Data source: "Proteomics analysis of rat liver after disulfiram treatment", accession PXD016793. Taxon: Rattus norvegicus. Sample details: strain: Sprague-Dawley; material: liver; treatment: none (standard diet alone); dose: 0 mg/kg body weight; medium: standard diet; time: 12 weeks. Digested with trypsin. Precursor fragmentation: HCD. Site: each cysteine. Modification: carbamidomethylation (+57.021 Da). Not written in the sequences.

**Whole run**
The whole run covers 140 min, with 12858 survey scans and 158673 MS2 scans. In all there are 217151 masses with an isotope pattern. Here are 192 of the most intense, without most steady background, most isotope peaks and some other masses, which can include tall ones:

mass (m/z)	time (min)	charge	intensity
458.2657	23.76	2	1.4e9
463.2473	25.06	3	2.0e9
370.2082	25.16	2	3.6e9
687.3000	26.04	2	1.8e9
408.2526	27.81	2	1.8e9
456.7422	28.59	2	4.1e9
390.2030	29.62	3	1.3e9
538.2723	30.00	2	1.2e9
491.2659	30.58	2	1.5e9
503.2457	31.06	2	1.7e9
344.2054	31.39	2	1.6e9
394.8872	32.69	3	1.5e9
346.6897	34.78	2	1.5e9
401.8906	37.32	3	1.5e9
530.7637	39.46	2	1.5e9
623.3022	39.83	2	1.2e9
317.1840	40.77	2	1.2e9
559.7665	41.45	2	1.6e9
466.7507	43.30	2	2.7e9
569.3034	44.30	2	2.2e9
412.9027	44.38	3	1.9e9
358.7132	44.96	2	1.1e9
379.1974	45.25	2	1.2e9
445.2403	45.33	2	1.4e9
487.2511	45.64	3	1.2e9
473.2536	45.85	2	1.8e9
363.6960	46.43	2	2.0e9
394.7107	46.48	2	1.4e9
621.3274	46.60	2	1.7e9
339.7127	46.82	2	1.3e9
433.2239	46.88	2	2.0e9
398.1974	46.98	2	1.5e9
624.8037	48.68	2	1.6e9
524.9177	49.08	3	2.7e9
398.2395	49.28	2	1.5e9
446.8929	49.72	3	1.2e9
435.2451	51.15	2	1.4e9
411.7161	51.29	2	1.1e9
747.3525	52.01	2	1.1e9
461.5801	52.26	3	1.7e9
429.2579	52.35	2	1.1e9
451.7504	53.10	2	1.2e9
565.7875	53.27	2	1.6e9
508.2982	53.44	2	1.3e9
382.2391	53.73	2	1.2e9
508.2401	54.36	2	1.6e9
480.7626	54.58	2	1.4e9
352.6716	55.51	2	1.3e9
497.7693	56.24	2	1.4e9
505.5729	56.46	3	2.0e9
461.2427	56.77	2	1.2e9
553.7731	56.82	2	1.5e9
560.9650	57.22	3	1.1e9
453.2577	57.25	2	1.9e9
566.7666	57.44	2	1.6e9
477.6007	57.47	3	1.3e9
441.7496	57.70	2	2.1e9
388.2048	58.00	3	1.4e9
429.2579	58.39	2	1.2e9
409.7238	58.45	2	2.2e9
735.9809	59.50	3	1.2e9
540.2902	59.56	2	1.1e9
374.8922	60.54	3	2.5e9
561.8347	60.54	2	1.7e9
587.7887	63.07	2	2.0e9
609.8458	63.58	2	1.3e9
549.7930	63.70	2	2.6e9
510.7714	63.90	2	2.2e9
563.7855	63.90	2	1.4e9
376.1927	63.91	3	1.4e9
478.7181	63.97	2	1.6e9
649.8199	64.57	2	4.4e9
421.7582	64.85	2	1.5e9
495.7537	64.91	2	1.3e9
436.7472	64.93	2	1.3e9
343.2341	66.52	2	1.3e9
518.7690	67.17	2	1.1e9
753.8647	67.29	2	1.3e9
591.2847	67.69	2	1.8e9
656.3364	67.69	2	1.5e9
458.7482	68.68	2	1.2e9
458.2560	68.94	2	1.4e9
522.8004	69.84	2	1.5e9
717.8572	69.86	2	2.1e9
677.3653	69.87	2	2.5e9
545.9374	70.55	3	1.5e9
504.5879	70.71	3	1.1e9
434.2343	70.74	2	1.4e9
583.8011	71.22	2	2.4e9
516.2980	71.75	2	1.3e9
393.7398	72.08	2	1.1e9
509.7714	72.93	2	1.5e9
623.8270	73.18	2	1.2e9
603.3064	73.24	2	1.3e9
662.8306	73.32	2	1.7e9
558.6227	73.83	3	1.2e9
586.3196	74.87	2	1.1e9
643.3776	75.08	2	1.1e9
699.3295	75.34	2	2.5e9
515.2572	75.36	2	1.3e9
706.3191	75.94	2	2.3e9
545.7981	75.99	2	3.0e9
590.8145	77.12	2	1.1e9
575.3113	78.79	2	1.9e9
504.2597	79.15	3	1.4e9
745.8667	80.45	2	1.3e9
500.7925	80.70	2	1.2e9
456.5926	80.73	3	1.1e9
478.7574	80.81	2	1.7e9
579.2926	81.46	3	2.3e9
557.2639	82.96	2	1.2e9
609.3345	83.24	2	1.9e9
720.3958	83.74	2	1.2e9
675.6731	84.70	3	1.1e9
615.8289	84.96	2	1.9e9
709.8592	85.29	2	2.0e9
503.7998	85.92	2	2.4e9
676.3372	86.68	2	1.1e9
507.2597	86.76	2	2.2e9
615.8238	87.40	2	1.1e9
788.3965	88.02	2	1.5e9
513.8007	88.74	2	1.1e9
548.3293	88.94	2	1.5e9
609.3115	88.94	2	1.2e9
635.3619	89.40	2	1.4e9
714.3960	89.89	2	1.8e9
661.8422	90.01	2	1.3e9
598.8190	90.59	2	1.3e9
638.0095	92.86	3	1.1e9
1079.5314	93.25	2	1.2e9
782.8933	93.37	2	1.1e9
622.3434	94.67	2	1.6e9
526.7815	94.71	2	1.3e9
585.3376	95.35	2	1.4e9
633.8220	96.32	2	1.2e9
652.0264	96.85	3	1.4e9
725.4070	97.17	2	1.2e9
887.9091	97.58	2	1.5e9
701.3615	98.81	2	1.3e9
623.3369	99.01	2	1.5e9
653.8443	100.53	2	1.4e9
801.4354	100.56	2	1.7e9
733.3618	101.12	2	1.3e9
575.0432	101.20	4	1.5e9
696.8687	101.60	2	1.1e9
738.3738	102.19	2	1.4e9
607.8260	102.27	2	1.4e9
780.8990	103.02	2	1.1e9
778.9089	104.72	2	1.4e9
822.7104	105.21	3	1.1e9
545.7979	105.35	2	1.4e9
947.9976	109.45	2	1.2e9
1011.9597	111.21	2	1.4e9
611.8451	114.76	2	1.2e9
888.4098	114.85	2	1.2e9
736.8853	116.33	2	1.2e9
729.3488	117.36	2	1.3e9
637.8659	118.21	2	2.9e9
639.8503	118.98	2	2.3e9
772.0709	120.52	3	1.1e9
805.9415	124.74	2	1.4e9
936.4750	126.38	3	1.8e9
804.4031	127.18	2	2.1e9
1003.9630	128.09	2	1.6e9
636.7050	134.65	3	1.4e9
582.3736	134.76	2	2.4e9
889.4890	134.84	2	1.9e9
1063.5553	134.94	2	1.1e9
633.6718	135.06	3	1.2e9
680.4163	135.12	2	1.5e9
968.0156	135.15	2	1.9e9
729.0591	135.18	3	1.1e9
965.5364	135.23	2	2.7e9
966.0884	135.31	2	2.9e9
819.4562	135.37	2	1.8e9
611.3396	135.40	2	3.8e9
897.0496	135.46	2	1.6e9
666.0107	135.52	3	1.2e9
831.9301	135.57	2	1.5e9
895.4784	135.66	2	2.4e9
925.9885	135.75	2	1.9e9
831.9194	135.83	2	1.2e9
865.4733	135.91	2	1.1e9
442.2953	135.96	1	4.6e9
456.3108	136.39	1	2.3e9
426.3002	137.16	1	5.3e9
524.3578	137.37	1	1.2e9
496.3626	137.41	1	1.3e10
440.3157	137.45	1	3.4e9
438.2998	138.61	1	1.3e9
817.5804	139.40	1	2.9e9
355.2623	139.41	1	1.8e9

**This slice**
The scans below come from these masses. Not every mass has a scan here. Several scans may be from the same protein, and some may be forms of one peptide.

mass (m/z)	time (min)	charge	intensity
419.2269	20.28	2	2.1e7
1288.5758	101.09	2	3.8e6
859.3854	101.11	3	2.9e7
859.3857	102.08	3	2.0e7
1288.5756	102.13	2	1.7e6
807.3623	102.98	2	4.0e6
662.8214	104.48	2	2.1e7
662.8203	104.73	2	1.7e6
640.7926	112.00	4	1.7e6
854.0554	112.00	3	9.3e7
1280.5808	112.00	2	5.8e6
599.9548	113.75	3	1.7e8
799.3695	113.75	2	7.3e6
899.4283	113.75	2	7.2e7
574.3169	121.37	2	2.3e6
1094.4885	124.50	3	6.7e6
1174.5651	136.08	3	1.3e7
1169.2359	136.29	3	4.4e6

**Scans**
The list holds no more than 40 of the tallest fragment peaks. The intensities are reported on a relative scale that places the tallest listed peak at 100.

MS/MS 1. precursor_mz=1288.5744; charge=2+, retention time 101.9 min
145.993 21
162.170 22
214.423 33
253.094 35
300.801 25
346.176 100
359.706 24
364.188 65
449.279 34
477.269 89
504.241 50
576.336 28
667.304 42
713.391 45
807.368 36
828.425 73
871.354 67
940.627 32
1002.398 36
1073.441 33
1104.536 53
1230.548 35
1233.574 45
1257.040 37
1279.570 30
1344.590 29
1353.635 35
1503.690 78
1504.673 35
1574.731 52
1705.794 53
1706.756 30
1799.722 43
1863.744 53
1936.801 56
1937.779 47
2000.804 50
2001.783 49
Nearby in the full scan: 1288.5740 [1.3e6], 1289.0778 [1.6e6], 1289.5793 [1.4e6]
Fragment annotation: int(HD) 253.094, b3-H2O 346.176, b3 364.188, b4 477.269, y4 504.241, b5 576.336, y5 667.304, b6 713.391, b7 828.425, y7 871.354, y8 1002.398, y9 1073.441, b9 1104.536, y22-NH3^2 1230.548, b10 1233.574, precursor-H2O^2 1279.570, b14 1503.690, b15 1574.731, b16 1705.794, y17 1863.744, y18-CH4SO 1936.801, y18 2000.804
Shortlist:
* VTYLVHDFEEGGGVAMGM[Oxidation]YNQDK	0.95
Protein: Isocitrate dehydrogenase [NADP] cytoplasmic (Idh1, P41562)

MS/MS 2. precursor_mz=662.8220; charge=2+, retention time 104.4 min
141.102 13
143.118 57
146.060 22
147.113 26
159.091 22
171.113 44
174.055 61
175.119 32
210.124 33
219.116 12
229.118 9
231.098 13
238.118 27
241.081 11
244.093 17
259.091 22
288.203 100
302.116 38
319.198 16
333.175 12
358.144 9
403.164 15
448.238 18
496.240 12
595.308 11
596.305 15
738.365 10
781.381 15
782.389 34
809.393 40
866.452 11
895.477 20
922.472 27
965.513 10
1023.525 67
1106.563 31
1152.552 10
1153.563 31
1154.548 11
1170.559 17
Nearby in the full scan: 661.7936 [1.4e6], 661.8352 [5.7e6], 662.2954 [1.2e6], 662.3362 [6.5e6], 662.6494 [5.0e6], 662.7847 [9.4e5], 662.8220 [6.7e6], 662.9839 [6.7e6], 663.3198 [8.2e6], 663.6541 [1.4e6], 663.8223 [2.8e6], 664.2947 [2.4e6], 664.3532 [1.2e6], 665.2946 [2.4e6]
Fragment annotation: y1 147.113, imm(W) 159.091, b1 174.055, b2 302.116, b3 403.164, y7 922.472, y8 1023.525
Shortlist:
* [Acetyl]-MQTFVSQQWK	0.90
Protein: Poly [ADP-ribose] polymerase (Parp8, F1M9T2)

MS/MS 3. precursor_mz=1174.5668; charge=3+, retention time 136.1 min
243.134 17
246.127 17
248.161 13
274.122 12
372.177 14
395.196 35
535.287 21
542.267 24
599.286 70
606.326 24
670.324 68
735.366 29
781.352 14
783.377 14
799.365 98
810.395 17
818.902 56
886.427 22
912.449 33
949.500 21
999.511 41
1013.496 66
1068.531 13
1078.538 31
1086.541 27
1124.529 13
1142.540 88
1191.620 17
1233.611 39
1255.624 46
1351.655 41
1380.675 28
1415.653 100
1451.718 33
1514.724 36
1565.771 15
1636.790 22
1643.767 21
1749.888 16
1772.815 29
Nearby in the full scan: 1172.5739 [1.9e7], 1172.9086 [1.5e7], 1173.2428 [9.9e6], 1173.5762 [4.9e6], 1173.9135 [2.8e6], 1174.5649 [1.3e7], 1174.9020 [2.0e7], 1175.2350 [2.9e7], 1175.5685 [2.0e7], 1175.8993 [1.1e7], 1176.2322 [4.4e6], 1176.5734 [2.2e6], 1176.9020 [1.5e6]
Fragment annotation: int(EL) 243.134, int(CI-CO) 246.127, y2 248.161, int(CI) 274.122, int(LEE) 372.177, y3 395.196, y5-CH4SO 535.287, y4 542.267, y5 599.286, y6-CH4SO 606.326, y6 670.324, y7-CH4SO 735.366, y7-H2O 781.352, b14^2 783.377, y7 799.365, b15-NH3^2 810.395, b15^2 818.902, b8 886.427, y8 912.449, y9-CH4SO 949.500, b9 999.511, y9 1013.496, b10-H2O 1068.531, y10-CH4SO 1078.538, b10 1086.541, y10-H2O 1124.529, y10 1142.540, y11-CH4SO 1191.620, b11 1233.611, y11 1255.624, y12-CH4SO 1351.655, b12 1380.675, y12 1415.653, b13 1451.718, y13 1514.724, b14 1565.771, b15 1636.790, y14 1643.767, b16 1749.888, y15 1772.815
Shortlist:
* AKLDNNTELSFFANALEEVCIETIEAGFM[Oxidation]TK	0.99
Protein: Isocitrate dehydrogenase [NADP] cytoplasmic (Idh1, P41562)

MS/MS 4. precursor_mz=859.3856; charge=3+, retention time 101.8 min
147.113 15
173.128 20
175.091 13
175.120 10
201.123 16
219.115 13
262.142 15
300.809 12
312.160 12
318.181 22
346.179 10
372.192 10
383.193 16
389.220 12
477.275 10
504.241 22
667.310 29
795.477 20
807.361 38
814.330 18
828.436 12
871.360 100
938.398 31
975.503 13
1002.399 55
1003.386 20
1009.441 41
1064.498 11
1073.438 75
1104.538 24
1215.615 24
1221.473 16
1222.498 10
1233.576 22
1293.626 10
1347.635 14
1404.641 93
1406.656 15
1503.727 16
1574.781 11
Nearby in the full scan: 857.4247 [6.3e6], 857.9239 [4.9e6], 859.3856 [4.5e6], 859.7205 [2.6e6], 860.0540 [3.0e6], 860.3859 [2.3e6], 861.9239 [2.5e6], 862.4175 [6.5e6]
Same neutral mass as scan 1, in a different charge state and at about the same time. Shared peaks include scan 1's b7, b9, b10, y4, y5, y7, y8 and y9.
Fragment annotation: y1 147.113, a2 173.128, b2 201.123, y2 262.142, b3-H2O 346.179, y3-H2O 372.192, b4 477.275, y4 504.241, y5 667.310, y7-CH4SO 807.361, y6 814.330, b7 828.436, y7 871.360, b8 975.503, y8 1002.399, y9-CH4SO 1009.441, y9 1073.438, b9 1104.538, b10 1233.576, b12 1347.635, b13 1404.641, b14 1503.727
Shortlist:
* VTYLVHDFEEGGGVAMGM[Oxidation]YNQDK	0.99
Protein: Isocitrate dehydrogenase [NADP] cytoplasmic (Idh1, P41562)

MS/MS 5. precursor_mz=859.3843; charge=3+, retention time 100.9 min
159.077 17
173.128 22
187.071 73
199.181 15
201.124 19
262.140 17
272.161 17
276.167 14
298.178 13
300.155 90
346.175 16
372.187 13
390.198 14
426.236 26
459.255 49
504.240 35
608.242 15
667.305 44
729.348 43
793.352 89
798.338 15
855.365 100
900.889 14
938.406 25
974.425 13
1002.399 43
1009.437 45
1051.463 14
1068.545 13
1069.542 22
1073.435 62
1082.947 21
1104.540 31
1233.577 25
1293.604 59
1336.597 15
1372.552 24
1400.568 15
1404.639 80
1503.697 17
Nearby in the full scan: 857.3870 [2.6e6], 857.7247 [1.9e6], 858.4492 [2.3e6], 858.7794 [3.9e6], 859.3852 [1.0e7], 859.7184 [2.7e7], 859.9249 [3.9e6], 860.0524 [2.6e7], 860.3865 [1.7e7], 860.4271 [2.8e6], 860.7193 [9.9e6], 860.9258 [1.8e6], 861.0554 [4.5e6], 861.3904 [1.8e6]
The same neutral mass as scan 1, at another charge. A modification may sit on another residue here, which would move the fragments between the two sites. The peaks in common include scan 1's b9, b10, b14, y4, y5, y8 and y9.
Fragment annotation: int(EG-CO) 159.077, a2 173.128, int(EG) 187.071, b2 201.124, y2 262.140, b3-H2O 346.175, y3-H2O 372.187, y3 390.198, b4-H2O 459.255, y4 504.240, y5 667.305, y6 798.338, y7 855.365, y8-CH4SO 938.406, y8 1002.399, y9-CH4SO 1009.437, y9 1073.435, b9 1104.540, b10 1233.577, b13 1404.639, b14 1503.697
Shortlist:
* VTYLVHDFEEGGGVAM[Oxidation]GMYNQDK	0.99
Protein: Isocitrate dehydrogenase [NADP] cytoplasmic (Idh1, P41562)

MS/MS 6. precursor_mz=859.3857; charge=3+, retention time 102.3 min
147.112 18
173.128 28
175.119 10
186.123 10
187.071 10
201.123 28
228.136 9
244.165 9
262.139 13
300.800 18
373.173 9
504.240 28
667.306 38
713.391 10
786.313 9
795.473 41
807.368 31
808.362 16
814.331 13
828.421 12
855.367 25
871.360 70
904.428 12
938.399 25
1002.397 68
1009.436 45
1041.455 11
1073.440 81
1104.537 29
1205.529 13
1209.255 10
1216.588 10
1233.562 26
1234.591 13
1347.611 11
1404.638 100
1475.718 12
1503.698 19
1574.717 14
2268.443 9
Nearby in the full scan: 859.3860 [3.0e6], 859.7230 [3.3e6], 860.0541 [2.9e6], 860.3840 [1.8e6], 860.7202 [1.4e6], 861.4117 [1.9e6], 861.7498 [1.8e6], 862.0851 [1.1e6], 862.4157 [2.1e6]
Same precursor as scan 4. Shared peaks include that scan's y1, y2, y4, y5, y6, y7, y8 and y9.
Fragment annotation: y1 147.112, a2 173.128, int(EG) 187.071, b2 201.123, y2 262.139, y3-NH3 373.173, y4 504.240, y5 667.306, b6 713.391, y6 814.331, b7 828.421, y7 871.360, y8-CH4SO 938.399, y8 1002.397, y9-CH4SO 1009.436, y19-H2O^2 1041.455, y9 1073.440, b9 1104.537, b10 1233.562, b12 1347.611, b13 1404.638, a14 1475.718, b14 1503.698, b15 1574.717
Shortlist:
* VTYLVHDFEEGGGVAMGM[Oxidation]YNQDK	0.90
* VTYLVHDFEEGGGVAM[Oxidation]GMYNQDK	0.05
Too few site-determining ions to place the modification firmly.
Protein: Isocitrate dehydrogenase [NADP] cytoplasmic (Idh1, P41562)

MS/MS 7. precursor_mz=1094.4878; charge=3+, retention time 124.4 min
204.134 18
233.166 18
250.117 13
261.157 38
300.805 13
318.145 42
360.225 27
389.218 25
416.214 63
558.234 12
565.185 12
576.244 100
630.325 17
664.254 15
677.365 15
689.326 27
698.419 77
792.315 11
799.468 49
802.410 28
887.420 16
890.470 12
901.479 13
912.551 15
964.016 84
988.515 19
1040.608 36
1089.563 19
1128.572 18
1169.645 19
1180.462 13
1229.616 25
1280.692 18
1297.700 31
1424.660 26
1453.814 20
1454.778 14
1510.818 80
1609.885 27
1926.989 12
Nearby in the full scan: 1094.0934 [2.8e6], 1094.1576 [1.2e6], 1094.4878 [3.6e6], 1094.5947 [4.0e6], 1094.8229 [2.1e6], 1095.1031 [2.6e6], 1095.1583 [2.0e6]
Fragment annotation: y2 204.134, a2 250.117, y4 416.214, y5-H2O 558.234, b5 565.185, y5 576.244, b6 664.254, y6 689.326, b7 792.315, y7 802.410, y8 901.479, y9 988.515, y10 1089.563, b11 1180.462, y13 1424.660
Shortlist:
* NYDGDVQSDSVAQGYGSLGMM[Oxidation]TSVLICPDGK isolated at M+1	0.45
* NYDGDVQSDSVAQGYGSLGM[Oxidation]MTSVLICPDGK isolated at M+1	0.45
Too few site-determining ions to place the modification firmly.
Protein: Isocitrate dehydrogenase [NADP] cytoplasmic (Idh1, P41562)

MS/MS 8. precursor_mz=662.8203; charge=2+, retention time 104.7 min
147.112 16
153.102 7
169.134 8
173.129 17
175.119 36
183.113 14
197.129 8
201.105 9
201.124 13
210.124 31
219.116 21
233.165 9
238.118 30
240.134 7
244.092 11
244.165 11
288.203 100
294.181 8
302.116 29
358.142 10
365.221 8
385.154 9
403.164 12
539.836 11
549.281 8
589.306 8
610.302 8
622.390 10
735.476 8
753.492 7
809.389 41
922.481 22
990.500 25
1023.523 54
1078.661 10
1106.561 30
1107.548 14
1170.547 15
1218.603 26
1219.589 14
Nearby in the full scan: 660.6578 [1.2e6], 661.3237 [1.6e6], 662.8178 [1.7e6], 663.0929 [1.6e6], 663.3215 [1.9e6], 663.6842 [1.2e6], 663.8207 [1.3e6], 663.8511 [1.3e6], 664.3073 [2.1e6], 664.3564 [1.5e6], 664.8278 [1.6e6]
The same precursor as scan 2 and at about the same time. The peaks in common include that scan's b2, b3, y1, y7 and y8.
Fragment annotation: y1 147.112, b2 302.116, b3-H2O 385.154, b3 403.164, y4 589.306, y7 922.481, y8 1023.523
Shortlist:
* [Acetyl]-MQTFVSQQWK	0.90
Protein: Poly [ADP-ribose] polymerase (Parp8, F1M9T2)

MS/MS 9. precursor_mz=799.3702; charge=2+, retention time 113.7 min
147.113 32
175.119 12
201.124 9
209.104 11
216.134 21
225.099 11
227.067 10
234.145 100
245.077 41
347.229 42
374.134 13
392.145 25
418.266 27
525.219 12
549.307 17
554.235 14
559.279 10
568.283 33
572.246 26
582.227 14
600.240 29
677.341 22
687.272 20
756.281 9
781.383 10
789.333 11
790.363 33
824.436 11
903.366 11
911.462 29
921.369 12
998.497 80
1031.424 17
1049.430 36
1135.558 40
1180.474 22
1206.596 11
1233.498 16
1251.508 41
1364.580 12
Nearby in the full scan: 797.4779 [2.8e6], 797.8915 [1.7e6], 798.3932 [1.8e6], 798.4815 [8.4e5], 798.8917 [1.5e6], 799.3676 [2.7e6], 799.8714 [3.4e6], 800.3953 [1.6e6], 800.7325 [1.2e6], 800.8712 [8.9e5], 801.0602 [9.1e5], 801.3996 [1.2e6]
Fragment annotation: y1 147.113, int(LS) 201.124, int(AH) 209.104, y2-H2O 216.134, int(HS) 225.099, b2-H2O 227.067, y2 234.145, b2 245.077, y3 347.229, b3-H2O 374.134, b3 392.145, y4 418.266, b9^2 525.219, y5 549.307, y10-H2O^2 559.279, y10^2 568.283, a5 572.246, b5-H2O 582.227, b5 600.240, y12^2 677.341, b6 687.272, precursor-H2O^2 790.363, y7 824.436, b8-H2O 903.366, y8 911.462, b8 921.369, y9 998.497, b9-H2O 1031.424, b9 1049.430, y10 1135.558, b10 1180.474, y11 1206.596, b11-H2O 1233.498, b11 1251.508, b12 1364.580
Shortlist:
* EDFAHSSFQMALSK	0.99
Protein: Isocitrate dehydrogenase [NADP] cytoplasmic (Idh1, P41562)

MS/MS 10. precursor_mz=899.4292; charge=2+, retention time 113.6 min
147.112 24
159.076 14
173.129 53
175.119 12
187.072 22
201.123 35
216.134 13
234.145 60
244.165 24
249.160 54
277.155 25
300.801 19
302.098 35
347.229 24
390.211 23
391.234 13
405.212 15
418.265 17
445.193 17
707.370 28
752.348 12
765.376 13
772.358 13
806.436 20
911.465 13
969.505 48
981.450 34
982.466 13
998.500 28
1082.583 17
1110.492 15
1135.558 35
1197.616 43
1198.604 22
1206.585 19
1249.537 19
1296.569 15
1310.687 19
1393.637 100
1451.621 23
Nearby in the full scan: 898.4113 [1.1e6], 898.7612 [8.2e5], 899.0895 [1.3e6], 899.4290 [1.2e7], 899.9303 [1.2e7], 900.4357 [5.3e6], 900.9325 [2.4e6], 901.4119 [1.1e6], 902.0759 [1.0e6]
Relative to scan 9, this peptide measures about 200.12 Da heavier. The two peak together, so the shorter may have broken off the longer in the ion source. Shared peaks include that scan's y1, y2, y3, y4, y8, y9, y10 and y11. Moved by the same mass: scan 9's b2 to 445.193 (b4 here), b9 to 1249.537 (b11 here), b11 to 1451.621 (b13 here).
Fragment annotation: y1 147.112, a2 173.129, b2 201.123, y2-H2O 216.134, y2 234.145, y3 347.229, y4 418.265, b4 445.193, y8 911.465, y9 998.500, y10 1135.558, y11 1206.585, b11 1249.537, b13 1451.621
Shortlist:
* SIEDFAHSSFQMALSK	0.99
Protein: Isocitrate dehydrogenase [NADP] cytoplasmic (Idh1, P41562)

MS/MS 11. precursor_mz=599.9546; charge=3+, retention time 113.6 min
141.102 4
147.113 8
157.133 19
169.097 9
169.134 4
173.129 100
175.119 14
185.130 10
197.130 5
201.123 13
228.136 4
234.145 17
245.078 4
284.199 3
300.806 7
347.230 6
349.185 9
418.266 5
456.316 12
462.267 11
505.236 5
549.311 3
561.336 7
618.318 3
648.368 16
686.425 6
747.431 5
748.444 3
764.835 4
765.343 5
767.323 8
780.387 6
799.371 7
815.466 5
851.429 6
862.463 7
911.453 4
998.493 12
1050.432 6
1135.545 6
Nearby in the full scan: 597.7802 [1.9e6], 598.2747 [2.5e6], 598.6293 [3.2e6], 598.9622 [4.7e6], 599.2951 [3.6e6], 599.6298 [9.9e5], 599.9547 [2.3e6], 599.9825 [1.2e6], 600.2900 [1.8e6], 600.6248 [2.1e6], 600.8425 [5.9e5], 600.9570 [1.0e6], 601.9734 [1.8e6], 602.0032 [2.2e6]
Same neutral mass as scan 10, at another charge and at about the same time. The peaks in common include that scan's b2, y1, y2, y3, y4, y8, y9 and y10.
Fragment annotation: y1 147.113, int(AL-CO) 157.133, a2 173.129, int(AL) 185.130, b2 201.123, y2 234.145, int(ED) 245.078, y3 347.230, y4 418.266, y5 549.311, y14^2 799.371, y8 911.453, y9 998.493, y10 1135.545
Shortlist:
* SIEDFAHSSFQMALSK	0.99
Protein: Isocitrate dehydrogenase [NADP] cytoplasmic (Idh1, P41562)
Likely also present: ITEHVEAAMEMVPVLK, charge 3, m/z 599.65; its peaks: y4 456.316, y6 686.425, b7 780.387, y7 815.466, b8 851.429

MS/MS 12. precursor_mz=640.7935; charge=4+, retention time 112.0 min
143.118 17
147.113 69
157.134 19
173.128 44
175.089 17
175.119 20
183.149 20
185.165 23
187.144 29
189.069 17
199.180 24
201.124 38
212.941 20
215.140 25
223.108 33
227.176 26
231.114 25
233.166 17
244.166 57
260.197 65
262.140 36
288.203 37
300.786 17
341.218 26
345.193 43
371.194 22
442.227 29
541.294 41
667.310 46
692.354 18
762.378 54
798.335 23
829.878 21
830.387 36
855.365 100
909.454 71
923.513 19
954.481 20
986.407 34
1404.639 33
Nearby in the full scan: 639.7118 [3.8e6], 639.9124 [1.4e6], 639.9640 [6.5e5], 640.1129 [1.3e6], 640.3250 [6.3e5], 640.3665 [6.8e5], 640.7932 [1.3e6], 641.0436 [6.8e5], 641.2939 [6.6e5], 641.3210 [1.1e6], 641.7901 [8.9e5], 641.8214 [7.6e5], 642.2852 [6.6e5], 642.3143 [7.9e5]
Relative to scan 5, the neutral mass is about 15.99 Da lighter. Recurring here: that scan's b2, b13, y2, y5 and y7. Shifted by that mass: that scan's y8 to 986.407.
Fragment annotation: y1 147.113, a2 173.128, b2 201.124, y2 262.140, y5 667.310, y7 855.365, y8 986.407, b13 1404.639
Shortlist:
* VTYLVHDFEEGGGVAMGMYNQDK	0.90
Protein: Isocitrate dehydrogenase [NADP] cytoplasmic (Idh1, P41562)

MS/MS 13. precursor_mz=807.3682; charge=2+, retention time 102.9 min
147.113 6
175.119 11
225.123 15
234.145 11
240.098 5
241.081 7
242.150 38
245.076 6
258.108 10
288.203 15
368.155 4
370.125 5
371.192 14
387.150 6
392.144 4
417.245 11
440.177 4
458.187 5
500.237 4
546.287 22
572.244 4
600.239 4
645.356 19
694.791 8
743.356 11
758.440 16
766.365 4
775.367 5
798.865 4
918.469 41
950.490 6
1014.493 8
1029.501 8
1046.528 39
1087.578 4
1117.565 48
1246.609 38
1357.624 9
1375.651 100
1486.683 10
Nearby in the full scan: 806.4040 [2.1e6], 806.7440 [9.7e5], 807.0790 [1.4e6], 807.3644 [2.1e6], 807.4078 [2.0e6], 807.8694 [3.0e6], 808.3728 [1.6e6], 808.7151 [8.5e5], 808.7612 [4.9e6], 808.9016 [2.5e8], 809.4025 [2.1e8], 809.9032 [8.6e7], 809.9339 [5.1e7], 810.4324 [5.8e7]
Relative to scan 9, this peptide measures about 16.00 Da heavier. The peaks in common include scan 9's b2, b3, b5, y1 and y2. Shifted by that mass: scan 9's y9 to 1014.493.
Fragment annotation: y1 147.113, y2 234.145, b2 245.076, b3 392.144, a5 572.244, b5 600.239, precursor-CH4SO^2 775.367, y9-CH4SO 950.490, y9 1014.493
Shortlist:
* EDFAHSSFQM[Oxidation]ALSK	0.60
Protein: Isocitrate dehydrogenase [NADP] cytoplasmic (Idh1, P41562), if the peptide is right

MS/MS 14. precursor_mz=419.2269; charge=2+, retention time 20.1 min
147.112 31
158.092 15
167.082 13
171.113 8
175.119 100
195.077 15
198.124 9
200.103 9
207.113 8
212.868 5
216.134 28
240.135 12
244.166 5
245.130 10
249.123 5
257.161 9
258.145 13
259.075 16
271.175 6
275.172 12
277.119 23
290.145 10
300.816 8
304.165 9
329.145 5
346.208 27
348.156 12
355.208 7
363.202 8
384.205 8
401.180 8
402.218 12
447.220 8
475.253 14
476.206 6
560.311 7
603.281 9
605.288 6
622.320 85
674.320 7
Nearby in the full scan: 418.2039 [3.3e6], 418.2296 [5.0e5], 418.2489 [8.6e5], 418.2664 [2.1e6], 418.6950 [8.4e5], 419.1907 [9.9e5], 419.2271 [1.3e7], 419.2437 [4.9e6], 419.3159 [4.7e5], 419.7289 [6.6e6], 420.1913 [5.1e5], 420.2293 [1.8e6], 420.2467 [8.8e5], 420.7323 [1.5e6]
Fragment annotation: y1 147.112, b2-H2O 198.124, b2 216.134, y2-H2O 257.161, y2-NH3 258.145, y2 275.172, int(EAQ) 329.145, y3 346.208, int(FEA) 348.156, b3 363.202, y4 475.253, y5-NH3 605.288, y5 622.320, b6-NH3 674.320
Shortlist:
* SKFEAQK	0.99
Protein: Isocitrate dehydrogenase [NADP] cytoplasmic (Idh1, P41562)

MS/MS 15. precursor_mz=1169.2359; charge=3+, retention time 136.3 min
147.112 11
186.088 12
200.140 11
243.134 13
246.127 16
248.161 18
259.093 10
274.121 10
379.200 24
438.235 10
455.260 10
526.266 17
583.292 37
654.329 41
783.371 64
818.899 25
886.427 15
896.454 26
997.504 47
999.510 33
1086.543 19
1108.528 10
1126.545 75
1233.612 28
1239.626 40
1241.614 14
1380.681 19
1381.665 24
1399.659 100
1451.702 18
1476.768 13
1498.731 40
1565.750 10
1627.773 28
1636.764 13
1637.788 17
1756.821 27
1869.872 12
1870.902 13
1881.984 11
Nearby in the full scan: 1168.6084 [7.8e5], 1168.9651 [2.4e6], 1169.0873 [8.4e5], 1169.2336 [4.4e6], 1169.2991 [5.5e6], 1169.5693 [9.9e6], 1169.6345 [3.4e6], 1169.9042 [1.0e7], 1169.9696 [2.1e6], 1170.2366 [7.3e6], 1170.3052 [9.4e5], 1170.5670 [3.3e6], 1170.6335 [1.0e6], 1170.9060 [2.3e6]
Compared with scan 3, this peptide measures about 15.99 Da lighter. Shared peaks include that scan's b8, b9, b10, b11, b12, b14, b15^2 and y2. Moved by the same mass: scan 3's y3 to 379.200, y4 to 526.266, y5 to 583.292, y6 to 654.329, y7 to 783.371.
Fragment annotation: y1 147.112, int(AN) 186.088, b2 200.140, int(EL) 243.134, int(CI-CO) 246.127, y2 248.161, int(EE) 259.093, int(CI) 274.121, y3 379.200, y4 526.266, y5 583.292, y6 654.329, y7 783.371, b15^2 818.899, b8 886.427, y8 896.454, y9 997.504, b9 999.510, b10 1086.543, y10-H2O 1108.528, y10 1126.545, b11 1233.612, y11 1239.626, b12 1380.681, y12 1399.659, y13 1498.731, b14 1565.750, y14 1627.773, y15 1756.821
Shortlist:
* AKLDNNTELSFFANALEEVCIETIEAGFMTK	0.99
Protein: Isocitrate dehydrogenase [NADP] cytoplasmic (Idh1, P41562)

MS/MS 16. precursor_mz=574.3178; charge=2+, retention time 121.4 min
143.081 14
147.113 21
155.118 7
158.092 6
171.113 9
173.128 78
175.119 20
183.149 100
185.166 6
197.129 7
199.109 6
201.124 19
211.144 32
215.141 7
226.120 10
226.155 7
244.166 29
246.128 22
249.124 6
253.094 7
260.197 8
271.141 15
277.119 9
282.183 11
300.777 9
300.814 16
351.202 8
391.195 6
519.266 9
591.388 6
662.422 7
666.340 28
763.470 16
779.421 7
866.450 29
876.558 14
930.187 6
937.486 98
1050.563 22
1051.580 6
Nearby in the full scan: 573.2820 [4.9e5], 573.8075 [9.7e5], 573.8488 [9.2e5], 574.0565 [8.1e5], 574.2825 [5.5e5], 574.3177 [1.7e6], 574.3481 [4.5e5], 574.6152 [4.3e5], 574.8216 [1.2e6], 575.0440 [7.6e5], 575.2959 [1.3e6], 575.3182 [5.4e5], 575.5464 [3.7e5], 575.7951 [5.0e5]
Fragment annotation: y1-NH3 158.092, int(SI-CO) 173.128, y1 175.119, a2 183.149, int(SI) 201.124, b2 211.144, b3 282.183, b4-H2O 351.202, y4 519.266, y5 666.340, y6 779.421, y7 866.450, y8 937.486, y9 1050.563
Shortlist:
* PIASIFAWSR	0.99
Protein: Isocitrate dehydrogenase [NADP] cytoplasmic (Idh1, P41562)

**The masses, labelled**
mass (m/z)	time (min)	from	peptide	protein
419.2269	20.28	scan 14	SKFEAQK	Idh1
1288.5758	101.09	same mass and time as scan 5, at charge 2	VTYLVHDFEEGGGVAM[Oxidation]GMYNQDK	Idh1
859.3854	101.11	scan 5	VTYLVHDFEEGGGVAM[Oxidation]GMYNQDK	Idh1
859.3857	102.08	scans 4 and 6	VTYLVHDFEEGGGVAMGM[Oxidation]YNQDK	Idh1
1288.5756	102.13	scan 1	VTYLVHDFEEGGGVAMGM[Oxidation]YNQDK	Idh1
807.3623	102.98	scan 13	EDFAHSSFQM[Oxidation]ALSK (uncertain)	Idh1, if the peptide is right
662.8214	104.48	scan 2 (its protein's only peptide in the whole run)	[Acetyl]-MQTFVSQQWK	Parp8 (rests on one peptide)
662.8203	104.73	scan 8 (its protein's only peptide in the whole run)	[Acetyl]-MQTFVSQQWK	Parp8 (rests on one peptide)
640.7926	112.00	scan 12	VTYLVHDFEEGGGVAMGMYNQDK	Idh1
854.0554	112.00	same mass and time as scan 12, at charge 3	VTYLVHDFEEGGGVAMGMYNQDK	Idh1
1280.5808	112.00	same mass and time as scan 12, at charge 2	VTYLVHDFEEGGGVAMGMYNQDK	Idh1
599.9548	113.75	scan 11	SIEDFAHSSFQMALSK	Idh1
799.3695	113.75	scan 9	EDFAHSSFQMALSK	Idh1
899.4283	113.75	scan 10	SIEDFAHSSFQMALSK	Idh1
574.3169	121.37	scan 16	PIASIFAWSR	Idh1
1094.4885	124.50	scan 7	NYDGDVQSDSVAQGYGSLGMM[Oxidation]TSVLICPDGK isolated at M+1 (site uncertain)	Idh1
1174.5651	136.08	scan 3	AKLDNNTELSFFANALEEVCIETIEAGFM[Oxidation]TK	Idh1
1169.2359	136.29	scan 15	AKLDNNTELSFFANALEEVCIETIEAGFMTK	Idh1

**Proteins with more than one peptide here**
- Scans 1, 3, 4, 5, 6, 7, 9, 10, 11, 12, 14, 15 and 16: 7 peptides of Isocitrate dehydrogenase [NADP] cytoplasmic (Idh1, P41562). These scans cover residues 165-203, 237-243, 271-301, 329-338 and 344-374 of its 414 residues. Scan 13 may belong here too.